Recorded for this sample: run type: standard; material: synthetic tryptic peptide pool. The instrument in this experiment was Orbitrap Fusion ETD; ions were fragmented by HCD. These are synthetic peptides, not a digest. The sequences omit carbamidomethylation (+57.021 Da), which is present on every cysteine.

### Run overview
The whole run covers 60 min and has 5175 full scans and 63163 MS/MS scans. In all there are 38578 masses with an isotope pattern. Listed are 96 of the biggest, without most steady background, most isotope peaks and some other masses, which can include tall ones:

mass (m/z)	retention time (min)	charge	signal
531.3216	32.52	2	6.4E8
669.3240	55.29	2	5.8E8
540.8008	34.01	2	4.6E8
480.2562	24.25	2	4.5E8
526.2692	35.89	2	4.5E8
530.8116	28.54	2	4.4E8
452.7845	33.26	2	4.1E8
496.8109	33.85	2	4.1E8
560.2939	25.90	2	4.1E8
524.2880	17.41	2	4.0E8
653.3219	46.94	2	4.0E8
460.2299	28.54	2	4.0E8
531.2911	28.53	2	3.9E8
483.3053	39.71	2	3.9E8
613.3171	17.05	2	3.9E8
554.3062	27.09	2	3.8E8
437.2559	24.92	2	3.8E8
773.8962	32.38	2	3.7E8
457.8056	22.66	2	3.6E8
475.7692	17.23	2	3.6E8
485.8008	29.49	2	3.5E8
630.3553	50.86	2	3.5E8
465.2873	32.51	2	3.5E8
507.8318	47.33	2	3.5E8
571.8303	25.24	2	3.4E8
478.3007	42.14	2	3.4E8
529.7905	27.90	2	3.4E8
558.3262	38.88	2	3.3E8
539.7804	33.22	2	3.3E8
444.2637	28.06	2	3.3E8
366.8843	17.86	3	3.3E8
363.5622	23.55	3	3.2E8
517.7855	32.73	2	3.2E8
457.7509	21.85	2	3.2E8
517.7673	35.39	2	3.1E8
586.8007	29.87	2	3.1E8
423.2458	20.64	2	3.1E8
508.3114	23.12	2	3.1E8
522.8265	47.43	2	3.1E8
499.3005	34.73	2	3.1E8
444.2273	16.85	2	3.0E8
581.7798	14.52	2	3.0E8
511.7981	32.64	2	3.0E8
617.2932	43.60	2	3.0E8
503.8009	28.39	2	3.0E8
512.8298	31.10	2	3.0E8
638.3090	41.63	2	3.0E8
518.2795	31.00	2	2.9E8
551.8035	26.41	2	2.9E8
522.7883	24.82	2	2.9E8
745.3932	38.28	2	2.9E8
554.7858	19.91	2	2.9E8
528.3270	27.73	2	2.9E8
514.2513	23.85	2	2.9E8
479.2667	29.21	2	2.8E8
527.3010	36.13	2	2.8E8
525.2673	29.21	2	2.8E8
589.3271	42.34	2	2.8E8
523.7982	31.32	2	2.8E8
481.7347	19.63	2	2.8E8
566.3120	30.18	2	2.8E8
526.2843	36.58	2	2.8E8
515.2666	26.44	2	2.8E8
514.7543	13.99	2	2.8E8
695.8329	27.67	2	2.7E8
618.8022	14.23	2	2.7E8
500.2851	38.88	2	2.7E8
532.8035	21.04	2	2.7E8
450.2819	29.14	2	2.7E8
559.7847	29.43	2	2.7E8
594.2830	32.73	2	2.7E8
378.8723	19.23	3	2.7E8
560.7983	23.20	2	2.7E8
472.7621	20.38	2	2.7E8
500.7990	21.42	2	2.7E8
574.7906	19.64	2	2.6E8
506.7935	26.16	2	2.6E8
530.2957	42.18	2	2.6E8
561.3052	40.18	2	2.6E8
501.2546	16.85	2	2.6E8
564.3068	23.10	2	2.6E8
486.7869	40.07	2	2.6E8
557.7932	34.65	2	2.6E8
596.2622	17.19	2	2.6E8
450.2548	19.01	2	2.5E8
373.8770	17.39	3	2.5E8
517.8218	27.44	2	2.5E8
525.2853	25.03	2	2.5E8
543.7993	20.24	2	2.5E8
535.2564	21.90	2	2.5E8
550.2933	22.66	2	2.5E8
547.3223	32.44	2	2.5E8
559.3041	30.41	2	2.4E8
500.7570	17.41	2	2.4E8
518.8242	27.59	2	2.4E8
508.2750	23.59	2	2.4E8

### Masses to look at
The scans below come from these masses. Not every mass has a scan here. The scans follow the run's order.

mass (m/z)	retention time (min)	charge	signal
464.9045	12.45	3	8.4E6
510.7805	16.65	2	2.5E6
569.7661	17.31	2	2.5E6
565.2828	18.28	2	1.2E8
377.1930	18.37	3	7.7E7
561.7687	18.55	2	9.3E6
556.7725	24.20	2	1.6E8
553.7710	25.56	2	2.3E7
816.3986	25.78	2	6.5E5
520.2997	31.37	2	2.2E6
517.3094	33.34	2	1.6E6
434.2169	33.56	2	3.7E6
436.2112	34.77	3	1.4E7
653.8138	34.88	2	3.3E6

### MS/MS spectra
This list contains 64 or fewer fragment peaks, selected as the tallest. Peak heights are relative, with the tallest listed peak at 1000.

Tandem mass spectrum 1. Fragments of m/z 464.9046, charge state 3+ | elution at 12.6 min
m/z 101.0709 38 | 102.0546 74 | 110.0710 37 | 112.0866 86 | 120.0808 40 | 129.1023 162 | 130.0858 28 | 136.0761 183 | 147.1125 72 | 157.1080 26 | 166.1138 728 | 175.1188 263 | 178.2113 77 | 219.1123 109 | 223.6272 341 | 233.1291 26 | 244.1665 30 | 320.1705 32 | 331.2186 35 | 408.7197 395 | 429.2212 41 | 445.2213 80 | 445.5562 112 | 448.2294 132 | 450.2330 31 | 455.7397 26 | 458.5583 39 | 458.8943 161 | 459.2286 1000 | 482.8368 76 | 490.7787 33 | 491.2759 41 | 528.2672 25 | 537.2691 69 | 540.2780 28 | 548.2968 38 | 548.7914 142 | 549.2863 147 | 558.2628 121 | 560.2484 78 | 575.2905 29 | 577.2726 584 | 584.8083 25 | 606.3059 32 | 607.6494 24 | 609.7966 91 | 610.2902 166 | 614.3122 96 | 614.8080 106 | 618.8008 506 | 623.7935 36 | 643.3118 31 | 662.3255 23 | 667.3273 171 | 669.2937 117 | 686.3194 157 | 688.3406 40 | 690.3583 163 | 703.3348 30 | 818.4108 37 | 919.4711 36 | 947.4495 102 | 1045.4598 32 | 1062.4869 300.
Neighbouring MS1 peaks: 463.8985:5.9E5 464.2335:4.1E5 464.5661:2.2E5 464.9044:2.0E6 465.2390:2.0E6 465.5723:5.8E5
Sequence: RYQEIQEDRR, 99%
Fragment assignments:
- y(1), 175.1188
- y(2), 331.2186
- y(2)^2, 166.1138
- y(3)^2, 223.6272
- y(4), 575.2905
- y(6)^2, 408.7197
- y(8)^2, 537.2691
- y(9)^2, 618.8008
- b(2), 320.1705
- b(3), 448.2294
- b(4), 577.2726
- b(5), 690.3583
- b(6), 818.4108
- b(7), 947.4495
- b(8), 1062.4869
- b(9)^2, 609.7966
- y(1)-H2O, 157.1080
- y(3)-NH3, 429.2212
- y(4)-NH3, 558.2628
- y(5)-NH3, 686.3194
- y(8)-H2O^2, 528.2672
- y(9)-NH3^2, 610.2902
- b(4)-NH3, 560.2484
- b(8)-NH3, 1045.4598
- a(7), 919.4711
- prec-H2O^3, 458.8943
- prec-NH3^3, 459.2286
- imm(Q), 101.0709
- imm(E), 102.0546
- imm(R-NH3), 112.0866
- imm(Y), 136.0761

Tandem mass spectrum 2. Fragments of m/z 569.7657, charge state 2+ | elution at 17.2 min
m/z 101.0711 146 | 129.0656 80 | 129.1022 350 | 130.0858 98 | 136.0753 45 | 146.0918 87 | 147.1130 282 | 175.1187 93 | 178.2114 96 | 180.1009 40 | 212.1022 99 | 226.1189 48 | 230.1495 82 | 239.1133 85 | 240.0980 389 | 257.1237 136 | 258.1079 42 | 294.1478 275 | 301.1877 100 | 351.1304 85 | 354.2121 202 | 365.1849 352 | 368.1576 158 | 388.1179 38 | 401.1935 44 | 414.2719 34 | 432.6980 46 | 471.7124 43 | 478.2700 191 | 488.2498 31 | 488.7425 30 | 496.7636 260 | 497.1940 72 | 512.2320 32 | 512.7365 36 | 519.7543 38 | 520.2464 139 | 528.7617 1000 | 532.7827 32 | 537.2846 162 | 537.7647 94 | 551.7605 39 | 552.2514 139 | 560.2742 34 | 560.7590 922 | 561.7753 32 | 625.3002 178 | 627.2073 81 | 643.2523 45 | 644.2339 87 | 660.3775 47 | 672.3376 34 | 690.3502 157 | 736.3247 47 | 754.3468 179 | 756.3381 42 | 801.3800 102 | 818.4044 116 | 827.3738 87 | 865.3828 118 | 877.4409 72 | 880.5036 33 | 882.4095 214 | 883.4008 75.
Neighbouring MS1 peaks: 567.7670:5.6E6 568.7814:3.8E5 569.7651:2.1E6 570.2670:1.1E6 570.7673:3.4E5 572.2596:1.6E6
Sequence: QQQEM[+15.9949]LAM[+15.9949]K, 99%
Fragment assignments:
- y(1), 147.1130
- y(2), 294.1478
- y(3), 365.1849
- y(4), 478.2700
- y(5), 625.3002
- y(6), 754.3468
- y(7), 882.4095
- b(2), 257.1237
- y(1)-H2O, 129.1022
- y(1)-NH3, 130.0858
- y(2)-CH4SO, 230.1495
- y(3)-CH4SO, 301.1877
- y(4)-CH4SO, 414.2719
- y(6)-CH4SO, 690.3502
- y(7)-CH4SO, 818.4044
- y(7)-NH3, 865.3828
- y(7)-H2O^2, 432.6980
- b(2)-H2O, 239.1133
- b(2)-NH3, 240.0980
- b(3)-NH3, 368.1576
- b(4)-NH3, 497.1940
- b(5)-H2O, 643.2523
- b(5)-NH3, 644.2339
- b(6)-H2O, 756.3381
- b(7)-H2O, 827.3738
- a(1), 101.0711
- prec-CH4SO^2, 537.7647
- prec-H2O^2, 560.7590
- int. QE, 258.1079
- y(7) iso1, 883.4008

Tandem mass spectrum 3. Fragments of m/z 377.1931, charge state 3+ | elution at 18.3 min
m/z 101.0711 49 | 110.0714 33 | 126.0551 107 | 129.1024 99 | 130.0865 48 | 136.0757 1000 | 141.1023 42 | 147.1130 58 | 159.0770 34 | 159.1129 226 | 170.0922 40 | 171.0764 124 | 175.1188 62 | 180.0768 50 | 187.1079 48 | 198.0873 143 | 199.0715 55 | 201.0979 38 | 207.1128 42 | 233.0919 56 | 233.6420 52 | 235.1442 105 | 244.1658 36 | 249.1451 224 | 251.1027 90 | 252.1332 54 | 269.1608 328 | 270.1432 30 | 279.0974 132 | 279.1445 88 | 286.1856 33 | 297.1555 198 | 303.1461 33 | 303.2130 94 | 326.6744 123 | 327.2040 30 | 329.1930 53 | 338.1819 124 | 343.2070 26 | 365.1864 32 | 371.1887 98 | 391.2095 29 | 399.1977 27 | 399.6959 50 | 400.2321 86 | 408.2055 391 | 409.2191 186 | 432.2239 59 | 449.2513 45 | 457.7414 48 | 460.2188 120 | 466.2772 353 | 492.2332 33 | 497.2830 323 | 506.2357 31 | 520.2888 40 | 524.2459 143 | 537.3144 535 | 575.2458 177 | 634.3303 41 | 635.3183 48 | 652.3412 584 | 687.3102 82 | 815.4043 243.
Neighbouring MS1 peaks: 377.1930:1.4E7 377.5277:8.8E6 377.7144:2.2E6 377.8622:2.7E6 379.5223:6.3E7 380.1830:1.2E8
Sequence: QSVYDAYRK, 99%
Fragment assignments:
- y(1), 147.1130
- y(2), 303.2130
- y(3), 466.2772
- y(3)^2, 233.6420
- y(4), 537.3144
- y(4)^2, 269.1608
- y(5), 652.3412
- y(5)^2, 326.6744
- y(6), 815.4043
- y(6)^2, 408.2055
- y(7)^2, 457.7414
- b(8)^2, 492.2332
- y(1)-H2O, 129.1024
- y(1)-NH3, 130.0865
- y(2)-NH3, 286.1856
- y(3)-NH3, 449.2513
- y(4)-NH3, 520.2888
- y(5)-H2O, 634.3303
- y(5)-NH3, 635.3183
- y(6)-H2O^2, 399.1977
- y(6)-NH3^2, 399.6959
- b(2)-H2O, 198.0873
- b(2)-NH3, 199.0715
- b(3)-H2O, 297.1555
- b(4)-H2O, 460.2188
- b(5)-H2O, 575.2458
- a(1), 101.0711
- prec-H2O^3, 371.1887
- int. SV-CO, 159.1129
- int. SV, 187.1079
- int. YD-CO, 251.1027
- int. YD, 279.0974
- int. AYR, 391.2095
- int. DAYR, 506.2357
- imm(Y), 136.0757

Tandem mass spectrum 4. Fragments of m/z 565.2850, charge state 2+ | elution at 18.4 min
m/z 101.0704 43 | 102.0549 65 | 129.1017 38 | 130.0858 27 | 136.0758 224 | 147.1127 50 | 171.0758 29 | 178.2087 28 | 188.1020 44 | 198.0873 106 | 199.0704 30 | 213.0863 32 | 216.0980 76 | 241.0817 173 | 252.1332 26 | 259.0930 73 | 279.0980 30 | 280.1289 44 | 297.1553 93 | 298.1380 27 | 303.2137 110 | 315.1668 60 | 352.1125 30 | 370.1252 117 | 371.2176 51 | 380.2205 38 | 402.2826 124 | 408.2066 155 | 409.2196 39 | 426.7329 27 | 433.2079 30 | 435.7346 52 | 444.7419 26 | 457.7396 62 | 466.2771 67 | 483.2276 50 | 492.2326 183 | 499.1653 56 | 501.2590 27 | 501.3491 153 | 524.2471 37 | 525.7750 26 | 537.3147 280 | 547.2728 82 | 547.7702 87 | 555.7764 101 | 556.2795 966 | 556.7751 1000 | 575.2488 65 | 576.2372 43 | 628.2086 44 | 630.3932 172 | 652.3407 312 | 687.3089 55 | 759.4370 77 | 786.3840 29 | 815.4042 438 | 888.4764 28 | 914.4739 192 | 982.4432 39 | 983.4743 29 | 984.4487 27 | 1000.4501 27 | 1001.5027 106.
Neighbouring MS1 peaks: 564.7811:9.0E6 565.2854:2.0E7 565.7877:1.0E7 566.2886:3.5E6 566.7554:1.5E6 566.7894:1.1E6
Same neutral mass as scan 3, in a different charge state and at about the same time. Recurring here: scan 3's y(1), y(2), y(3), y(4), y(5), y(6), y(6)^2 and y(7)^2.
Sequence: QSVYDAYRK, 99%
Fragment assignments:
- y(1), 147.1127
- y(2), 303.2137
- y(3), 466.2771
- y(4), 537.3147
- y(5), 652.3407
- y(6), 815.4042
- y(6)^2, 408.2066
- y(7), 914.4739
- y(7)^2, 457.7396
- y(8), 1001.5027
- y(8)^2, 501.2590
- b(2), 216.0980
- b(3), 315.1668
- b(8)^2, 492.2326
- y(1)-H2O, 129.1017
- y(1)-NH3, 130.0858
- b(2)-H2O, 198.0873
- b(2)-NH3, 199.0704
- b(3)-H2O, 297.1553
- b(3)-NH3, 298.1380
- b(5)-H2O, 575.2488
- b(8)-H2O^2, 483.2276
- a(1), 101.0704
- a(2), 188.1020
- prec-H2O^2, 556.2795
- prec-NH3^2, 556.7751
- int. YD, 279.0980
- imm(Y), 136.0758

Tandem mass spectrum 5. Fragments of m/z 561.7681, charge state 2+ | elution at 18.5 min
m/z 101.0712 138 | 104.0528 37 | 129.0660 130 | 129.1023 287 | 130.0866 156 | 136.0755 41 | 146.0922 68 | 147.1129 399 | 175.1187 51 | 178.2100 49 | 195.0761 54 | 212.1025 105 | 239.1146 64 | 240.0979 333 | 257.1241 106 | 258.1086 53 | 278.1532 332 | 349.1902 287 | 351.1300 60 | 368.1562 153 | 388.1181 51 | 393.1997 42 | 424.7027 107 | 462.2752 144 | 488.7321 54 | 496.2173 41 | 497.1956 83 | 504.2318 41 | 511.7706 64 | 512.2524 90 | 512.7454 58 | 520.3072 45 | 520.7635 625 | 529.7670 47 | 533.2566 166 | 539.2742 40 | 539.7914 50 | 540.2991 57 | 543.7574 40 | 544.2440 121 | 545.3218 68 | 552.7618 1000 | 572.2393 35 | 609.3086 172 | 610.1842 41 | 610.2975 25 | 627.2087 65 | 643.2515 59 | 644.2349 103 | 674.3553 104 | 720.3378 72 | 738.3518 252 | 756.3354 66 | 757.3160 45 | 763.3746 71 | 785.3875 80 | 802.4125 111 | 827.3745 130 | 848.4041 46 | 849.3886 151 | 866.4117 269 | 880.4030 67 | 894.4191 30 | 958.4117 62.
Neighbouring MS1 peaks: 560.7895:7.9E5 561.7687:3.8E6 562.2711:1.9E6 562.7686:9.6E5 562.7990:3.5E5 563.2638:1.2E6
Against scan 2, this peptide measures about 16.00 Da lighter. The peaks in common include scan 2's b(2) and y(1). Moved by the same mass: scan 2's y(2) to 278.1532, y(3) to 349.1902, y(4) to 462.2752, y(5) to 609.3086, y(6) to 738.3518.
Sequence: QQQEM[+15.9949]LAMK, 99%
Fragment assignments:
- y(1), 147.1129
- y(2), 278.1532
- y(3), 349.1902
- y(4), 462.2752
- y(5), 609.3086
- y(6), 738.3518
- y(7), 866.4117
- b(2), 257.1241
- y(1)-H2O, 129.1023
- y(1)-NH3, 130.0866
- y(6)-CH4SO, 674.3553
- y(6)-H2O, 720.3378
- y(7)-CH4SO, 802.4125
- y(7)-H2O, 848.4041
- y(7)-NH3, 849.3886
- y(7)-H2O^2, 424.7027
- y(8)-H2O^2, 488.7321
- b(2)-H2O, 239.1146
- b(2)-NH3, 240.0979
- b(3)-NH3, 368.1562
- b(4)-H2O, 496.2173
- b(4)-NH3, 497.1956
- b(5)-H2O, 643.2515
- b(5)-NH3, 644.2349
- b(6)-H2O, 756.3354
- b(6)-NH3, 757.3160
- b(7)-H2O, 827.3745
- b(8)-H2O, 958.4117
- a(1), 101.0712
- prec-CH4SO^2, 529.7670
- prec-H2O^2, 552.7618
- int. QE, 258.1086
- imm(M), 104.0528

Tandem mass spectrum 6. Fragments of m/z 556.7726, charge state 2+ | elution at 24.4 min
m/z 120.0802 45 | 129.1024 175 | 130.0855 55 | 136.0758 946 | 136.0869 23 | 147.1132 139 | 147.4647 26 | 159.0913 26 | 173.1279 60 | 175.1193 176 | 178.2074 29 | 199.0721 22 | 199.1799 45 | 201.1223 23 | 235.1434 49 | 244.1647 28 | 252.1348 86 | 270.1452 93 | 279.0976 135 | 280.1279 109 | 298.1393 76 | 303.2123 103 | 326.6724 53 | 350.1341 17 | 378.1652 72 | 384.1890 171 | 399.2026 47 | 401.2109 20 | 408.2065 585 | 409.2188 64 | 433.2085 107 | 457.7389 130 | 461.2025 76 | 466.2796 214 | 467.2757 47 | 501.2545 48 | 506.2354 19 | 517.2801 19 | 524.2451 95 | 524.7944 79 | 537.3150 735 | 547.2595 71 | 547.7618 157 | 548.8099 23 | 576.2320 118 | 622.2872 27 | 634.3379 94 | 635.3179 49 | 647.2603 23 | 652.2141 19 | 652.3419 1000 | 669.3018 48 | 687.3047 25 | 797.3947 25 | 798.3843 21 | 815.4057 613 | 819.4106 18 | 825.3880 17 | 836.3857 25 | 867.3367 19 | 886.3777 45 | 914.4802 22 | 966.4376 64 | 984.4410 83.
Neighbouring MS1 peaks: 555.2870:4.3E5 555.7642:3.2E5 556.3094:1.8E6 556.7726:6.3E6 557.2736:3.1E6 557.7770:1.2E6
Against scan 4, this peptide measures about 17.02 Da lighter. The peaks in common include that scan's y(3), y(4), y(5), y(6), y(6)^2, y(7), y(7)^2 and y(8)^2. Shifted by that mass: that scan's b(2) to 199.0721, b(3) to 298.1393.
Sequence: [-17.0265]-QSVYDAYRK, 99%
Fragment assignments:
- y(1), 147.1132
- y(2), 303.2123
- y(3), 466.2796
- y(4), 537.3150
- y(5), 652.3419
- y(5)^2, 326.6724
- y(6), 815.4057
- y(6)^2, 408.2065
- y(7), 914.4802
- y(7)^2, 457.7389
- y(8)^2, 501.2545
- b(2), 199.0721
- b(3), 298.1393
- b(4), 461.2025
- b(5), 576.2320
- b(6), 647.2603
- b(8), 966.4376
- y(1)-H2O, 129.1024
- y(1)-NH3, 130.0855
- y(5)-H2O, 634.3379
- y(5)-NH3, 635.3179
- y(6)-H2O, 797.3947
- y(6)-NH3, 798.3843
- y(6)-H2O^2, 399.2026
- b(3)-H2O, 280.1279
- a(3), 270.1452
- a(4), 433.2085
- prec-H2O^2, 547.7618
- int. YD, 279.0976
- int. YDA, 350.1341
- int. VYD, 378.1652
- int. DAYR, 506.2354
- imm(Y), 136.0758
- y(3) iso1, 467.2757

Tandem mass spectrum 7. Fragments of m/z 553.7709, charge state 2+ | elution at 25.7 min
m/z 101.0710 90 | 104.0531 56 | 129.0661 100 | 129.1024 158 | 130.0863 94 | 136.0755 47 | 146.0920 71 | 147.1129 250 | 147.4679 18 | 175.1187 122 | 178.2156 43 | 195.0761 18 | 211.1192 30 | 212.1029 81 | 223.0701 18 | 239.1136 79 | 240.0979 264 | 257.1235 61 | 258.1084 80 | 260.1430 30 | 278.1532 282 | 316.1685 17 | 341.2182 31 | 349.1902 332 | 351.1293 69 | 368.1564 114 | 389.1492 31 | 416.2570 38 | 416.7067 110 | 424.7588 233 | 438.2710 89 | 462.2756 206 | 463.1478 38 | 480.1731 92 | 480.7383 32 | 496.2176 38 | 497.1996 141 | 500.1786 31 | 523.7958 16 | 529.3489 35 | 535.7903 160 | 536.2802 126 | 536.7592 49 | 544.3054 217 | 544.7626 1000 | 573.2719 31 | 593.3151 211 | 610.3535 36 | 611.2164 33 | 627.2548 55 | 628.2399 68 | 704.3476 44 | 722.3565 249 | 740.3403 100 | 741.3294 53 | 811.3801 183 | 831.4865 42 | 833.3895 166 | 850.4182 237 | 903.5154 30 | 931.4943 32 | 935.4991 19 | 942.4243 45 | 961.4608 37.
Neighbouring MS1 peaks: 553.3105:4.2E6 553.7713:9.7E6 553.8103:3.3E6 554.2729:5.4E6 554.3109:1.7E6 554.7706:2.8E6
Against scan 5, this peptide measures about 15.99 Da lighter. Shared peaks include scan 5's b(2), y(1), y(2), y(3) and y(4). Moved by the same mass: scan 5's y(5) to 593.3151, y(6) to 722.3565, y(7) to 850.4182.
Sequence: QQQEMLAMK, 99%
Fragment assignments:
- y(1), 147.1129
- y(2), 278.1532
- y(3), 349.1902
- y(4), 462.2756
- y(5), 593.3151
- y(6), 722.3565
- y(7), 850.4182
- b(2), 257.1235
- y(1)-H2O, 129.1024
- y(1)-NH3, 130.0863
- y(2)-H2O, 260.1430
- y(6)-H2O, 704.3476
- y(7)-NH3, 833.3895
- y(7)-H2O^2, 416.7067
- y(8)-H2O^2, 480.7383
- b(2)-H2O, 239.1136
- b(2)-NH3, 240.0979
- b(3)-NH3, 368.1564
- b(4)-H2O, 496.2176
- b(4)-NH3, 497.1996
- b(5)-H2O, 627.2548
- b(5)-NH3, 628.2399
- b(6)-H2O, 740.3403
- b(6)-NH3, 741.3294
- b(7)-H2O, 811.3801
- b(8)-H2O, 942.4243
- a(1), 101.0710
- prec-H2O^2, 544.7626
- int. QE, 258.1084
- int. MLA, 316.1685
- int. QEM, 389.1492
- imm(M), 104.0531

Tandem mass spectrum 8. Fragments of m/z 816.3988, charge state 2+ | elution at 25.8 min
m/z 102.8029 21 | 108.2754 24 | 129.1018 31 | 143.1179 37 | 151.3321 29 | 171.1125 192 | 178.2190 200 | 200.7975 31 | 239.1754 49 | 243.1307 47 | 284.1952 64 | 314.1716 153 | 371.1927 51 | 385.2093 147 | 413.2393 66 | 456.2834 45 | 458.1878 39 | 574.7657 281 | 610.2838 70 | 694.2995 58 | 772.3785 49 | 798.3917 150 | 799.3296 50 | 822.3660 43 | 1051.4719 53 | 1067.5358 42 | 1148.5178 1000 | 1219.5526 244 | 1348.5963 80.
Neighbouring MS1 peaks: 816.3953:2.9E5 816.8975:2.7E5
Sequence: VALEAPTQQCVQCK, 99%
Fragment assignments:
- y(5), 694.2995
- y(6), 822.3660
- y(8), 1051.4719
- y(9), 1148.5178
- y(9)^2, 574.7657
- y(10), 1219.5526
- y(10)^2, 610.2838
- y(11), 1348.5963
- b(2), 171.1125
- b(3), 284.1952
- b(4), 413.2393
- y(1)-H2O, 129.1018
- a(2), 143.1179
- int. LE, 243.1307
- int. ALE, 314.1716
- int. ALEA, 385.2093

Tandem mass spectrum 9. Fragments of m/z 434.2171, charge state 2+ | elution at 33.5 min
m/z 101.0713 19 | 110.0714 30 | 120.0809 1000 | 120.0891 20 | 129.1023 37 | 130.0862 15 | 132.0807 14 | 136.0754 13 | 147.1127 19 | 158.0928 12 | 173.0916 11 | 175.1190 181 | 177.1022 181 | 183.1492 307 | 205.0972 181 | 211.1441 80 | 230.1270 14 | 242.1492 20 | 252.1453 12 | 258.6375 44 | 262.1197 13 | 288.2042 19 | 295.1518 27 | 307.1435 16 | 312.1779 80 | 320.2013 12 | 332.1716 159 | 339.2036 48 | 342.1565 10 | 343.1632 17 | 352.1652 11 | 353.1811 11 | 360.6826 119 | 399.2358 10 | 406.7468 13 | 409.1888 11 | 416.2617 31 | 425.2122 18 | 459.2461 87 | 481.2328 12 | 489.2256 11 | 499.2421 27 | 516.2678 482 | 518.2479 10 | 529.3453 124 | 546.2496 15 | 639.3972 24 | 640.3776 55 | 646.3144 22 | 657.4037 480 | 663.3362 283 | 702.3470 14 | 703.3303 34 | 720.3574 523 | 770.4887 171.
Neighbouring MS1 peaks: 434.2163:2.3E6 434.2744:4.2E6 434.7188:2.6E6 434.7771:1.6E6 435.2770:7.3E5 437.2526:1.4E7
Sequence: FGFGFHR, 99%
Fragment assignments:
- y(1), 175.1190
- y(2), 312.1779
- y(3), 459.2461
- y(4), 516.2678
- y(4)^2, 258.6375
- y(5), 663.3362
- y(5)^2, 332.1716
- y(6), 720.3574
- y(6)^2, 360.6826
- b(2), 205.0972
- b(3), 352.1652
- b(4), 409.1888
- y(1)-NH3, 158.0928
- y(2)-NH3, 295.1518
- y(4)-NH3, 499.2421
- y(5)-NH3, 646.3144
- y(6)-NH3, 703.3303
- a(2), 177.1022
- prec-H2O^2, 425.2122
- int. GFG, 262.1197
- int. GFH, 342.1565
- int. FGFH, 489.2256
- imm(H), 110.0714
- imm(F), 120.0809

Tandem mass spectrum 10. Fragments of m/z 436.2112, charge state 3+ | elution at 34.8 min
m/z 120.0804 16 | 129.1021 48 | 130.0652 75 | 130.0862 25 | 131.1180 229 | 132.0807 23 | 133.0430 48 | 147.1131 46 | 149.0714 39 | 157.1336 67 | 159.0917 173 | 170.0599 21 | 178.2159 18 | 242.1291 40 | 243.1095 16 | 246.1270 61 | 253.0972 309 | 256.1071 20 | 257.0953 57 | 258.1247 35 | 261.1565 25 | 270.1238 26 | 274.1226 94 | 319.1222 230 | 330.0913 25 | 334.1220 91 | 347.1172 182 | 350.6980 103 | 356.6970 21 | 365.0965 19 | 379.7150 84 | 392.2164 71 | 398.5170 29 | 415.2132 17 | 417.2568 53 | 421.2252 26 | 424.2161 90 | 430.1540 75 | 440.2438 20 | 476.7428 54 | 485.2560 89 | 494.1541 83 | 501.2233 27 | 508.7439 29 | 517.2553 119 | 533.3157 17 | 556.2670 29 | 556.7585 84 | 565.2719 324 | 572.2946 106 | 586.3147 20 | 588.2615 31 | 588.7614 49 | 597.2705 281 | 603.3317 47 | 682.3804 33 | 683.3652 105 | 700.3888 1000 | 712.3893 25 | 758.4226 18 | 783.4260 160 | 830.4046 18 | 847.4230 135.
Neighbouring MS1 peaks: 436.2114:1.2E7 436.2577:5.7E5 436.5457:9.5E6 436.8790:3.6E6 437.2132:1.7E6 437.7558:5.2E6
Sequence: LCWM[+15.9949]PWRNK, 99%
Fragment assignments:
- y(1), 147.1131
- y(2), 261.1565
- y(3), 417.2568
- y(4), 603.3317
- y(5), 700.3888
- y(5)^2, 350.6980
- y(6), 847.4230
- y(6)^2, 424.2161
- y(7)^2, 517.2553
- y(8)^2, 597.2705
- y(8)^3, 398.5170
- b(2), 274.1226
- y(1)-H2O, 129.1021
- y(1)-NH3, 130.0862
- y(4)-NH3, 586.3147
- y(5)-NH3, 683.3652
- y(6)-CH4SO, 783.4260
- y(6)-NH3, 830.4046
- y(6)-CH4SO^2, 392.2164
- y(7)-CH4SO^2, 485.2560
- y(7)-NH3^2, 508.7439
- y(8)-CH4SO^2, 565.2719
- y(8)-NH3^2, 588.7614
- a(2), 246.1270
- int. CW-CO, 319.1222
- int. WM[+15.9949], 334.1220
- int. CW, 347.1172
- int. PWR, 440.2438
- int. CWM[+15.9949], 494.1541
- imm(C(cam)), 133.0430
- imm(W), 159.0917

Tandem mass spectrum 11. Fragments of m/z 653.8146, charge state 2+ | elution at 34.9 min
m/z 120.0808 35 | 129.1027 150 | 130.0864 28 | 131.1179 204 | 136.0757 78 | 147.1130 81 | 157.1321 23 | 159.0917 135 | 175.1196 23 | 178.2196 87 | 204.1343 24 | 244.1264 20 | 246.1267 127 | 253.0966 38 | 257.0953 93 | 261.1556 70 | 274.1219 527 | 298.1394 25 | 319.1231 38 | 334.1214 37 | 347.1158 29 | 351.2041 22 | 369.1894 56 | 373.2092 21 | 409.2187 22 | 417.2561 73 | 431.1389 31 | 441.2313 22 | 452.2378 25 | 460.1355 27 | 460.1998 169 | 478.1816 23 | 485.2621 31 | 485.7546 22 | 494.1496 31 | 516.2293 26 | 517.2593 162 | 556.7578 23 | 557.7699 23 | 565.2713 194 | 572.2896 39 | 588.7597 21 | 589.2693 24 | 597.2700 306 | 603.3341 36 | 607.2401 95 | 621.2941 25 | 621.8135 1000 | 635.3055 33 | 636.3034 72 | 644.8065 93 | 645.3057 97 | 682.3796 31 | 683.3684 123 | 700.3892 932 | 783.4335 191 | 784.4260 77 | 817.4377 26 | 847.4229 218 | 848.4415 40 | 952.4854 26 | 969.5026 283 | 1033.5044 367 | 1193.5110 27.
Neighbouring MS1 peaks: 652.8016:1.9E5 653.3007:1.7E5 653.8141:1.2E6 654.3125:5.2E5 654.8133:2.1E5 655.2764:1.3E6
Same neutral mass as scan 10, in a different charge state and at about the same time. Shared peaks include scan 10's y(1), y(2), y(3), y(4), y(5), y(6), y(7)^2 and y(8)^2.
Sequence: LCWM[+15.9949]PWRNK, 99%
Fragment assignments:
- y(1), 147.1130
- y(2), 261.1556
- y(3), 417.2561
- y(4), 603.3341
- y(5), 700.3892
- y(6), 847.4229
- y(7), 1033.5044
- y(7)^2, 517.2593
- y(8)^2, 597.2700
- b(2), 274.1219
- b(3), 460.1998
- b(4), 607.2401
- y(1)-H2O, 129.1027
- y(1)-NH3, 130.0864
- y(2)-NH3, 244.1264
- y(5)-NH3, 683.3684
- y(6)-CH4SO, 783.4335
- y(7)-CH4SO, 969.5026
- y(7)-CH4SO^2, 485.2621
- y(8)-CH4SO^2, 565.2713
- y(8)-NH3^2, 588.7597
- a(2), 246.1267
- prec-CH4SO^2, 621.8135
- prec-H2O^2, 644.8065
- prec-NH3^2, 645.3057
- int. CW-CO, 319.1231
- int. WM[+15.9949], 334.1214
- int. CW, 347.1158
- int. CWM[+15.9949], 494.1496
- imm(W), 159.0917
- y(8)-NH3^2 iso1, 589.2693
- y(6)-CH4SO iso1, 784.4260

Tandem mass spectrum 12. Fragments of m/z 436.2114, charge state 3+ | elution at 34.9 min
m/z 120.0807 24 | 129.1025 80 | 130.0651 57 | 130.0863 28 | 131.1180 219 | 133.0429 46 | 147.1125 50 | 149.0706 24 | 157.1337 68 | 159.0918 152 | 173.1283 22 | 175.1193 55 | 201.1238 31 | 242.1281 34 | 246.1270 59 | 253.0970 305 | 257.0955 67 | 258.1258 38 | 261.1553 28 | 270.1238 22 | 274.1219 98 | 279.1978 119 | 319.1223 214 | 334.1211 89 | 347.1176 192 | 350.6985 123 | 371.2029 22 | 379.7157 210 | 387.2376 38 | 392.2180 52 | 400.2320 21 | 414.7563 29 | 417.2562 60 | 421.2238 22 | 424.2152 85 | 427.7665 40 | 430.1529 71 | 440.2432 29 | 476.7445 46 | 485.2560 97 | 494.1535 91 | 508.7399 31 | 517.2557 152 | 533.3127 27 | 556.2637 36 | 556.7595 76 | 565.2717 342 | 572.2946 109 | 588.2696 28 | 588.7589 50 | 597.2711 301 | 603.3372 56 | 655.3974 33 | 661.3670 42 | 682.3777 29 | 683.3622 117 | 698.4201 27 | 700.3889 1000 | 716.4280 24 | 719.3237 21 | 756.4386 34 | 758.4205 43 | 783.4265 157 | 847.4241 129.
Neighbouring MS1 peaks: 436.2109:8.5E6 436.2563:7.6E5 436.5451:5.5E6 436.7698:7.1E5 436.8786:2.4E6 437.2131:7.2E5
The same precursor as scan 10 and at about the same time. The peaks in common include scan 10's y(3), y(4), y(5), y(5)^2, y(6), y(6)^2, y(7)^2 and y(8)^2.
Sequence: LCWM[+15.9949]PWRNK, 99%
Fragment assignments:
- y(1), 147.1125
- y(2), 261.1553
- y(3), 417.2562
- y(4), 603.3372
- y(5), 700.3889
- y(5)^2, 350.6985
- y(6), 847.4241
- y(6)^2, 424.2152
- y(7)^2, 517.2557
- y(8)^2, 597.2711
- b(2), 274.1219
- y(1)-H2O, 129.1025
- y(1)-NH3, 130.0863
- y(3)-NH3, 400.2320
- y(5)-NH3, 683.3622
- y(6)-CH4SO, 783.4265
- y(6)-CH4SO^2, 392.2180
- y(7)-CH4SO^2, 485.2560
- y(7)-NH3^2, 508.7399
- y(8)-CH4SO^2, 565.2717
- y(8)-NH3^2, 588.7589
- a(2), 246.1270
- int. CW-CO, 319.1223
- int. WM[+15.9949], 334.1211
- int. CW, 347.1176
- int. PWR, 440.2432
- int. CWM[+15.9949], 494.1535
- imm(C(cam)), 133.0429
- imm(W), 159.0918

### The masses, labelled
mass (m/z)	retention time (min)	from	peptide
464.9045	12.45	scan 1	RYQEIQEDRR
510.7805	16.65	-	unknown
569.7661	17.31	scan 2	QQQEM[+15.9949]LAM[+15.9949]K
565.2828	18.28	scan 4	QSVYDAYRK
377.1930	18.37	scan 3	QSVYDAYRK
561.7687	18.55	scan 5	QQQEM[+15.9949]LAMK
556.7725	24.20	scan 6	[-17.0265]-QSVYDAYRK
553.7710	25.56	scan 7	QQQEMLAMK
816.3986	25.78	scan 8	VALEAPTQQCVQCK
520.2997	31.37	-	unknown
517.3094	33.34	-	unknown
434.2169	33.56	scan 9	FGFGFHR
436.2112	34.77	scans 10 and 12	LCWM[+15.9949]PWRNK
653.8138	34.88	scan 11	LCWM[+15.9949]PWRNK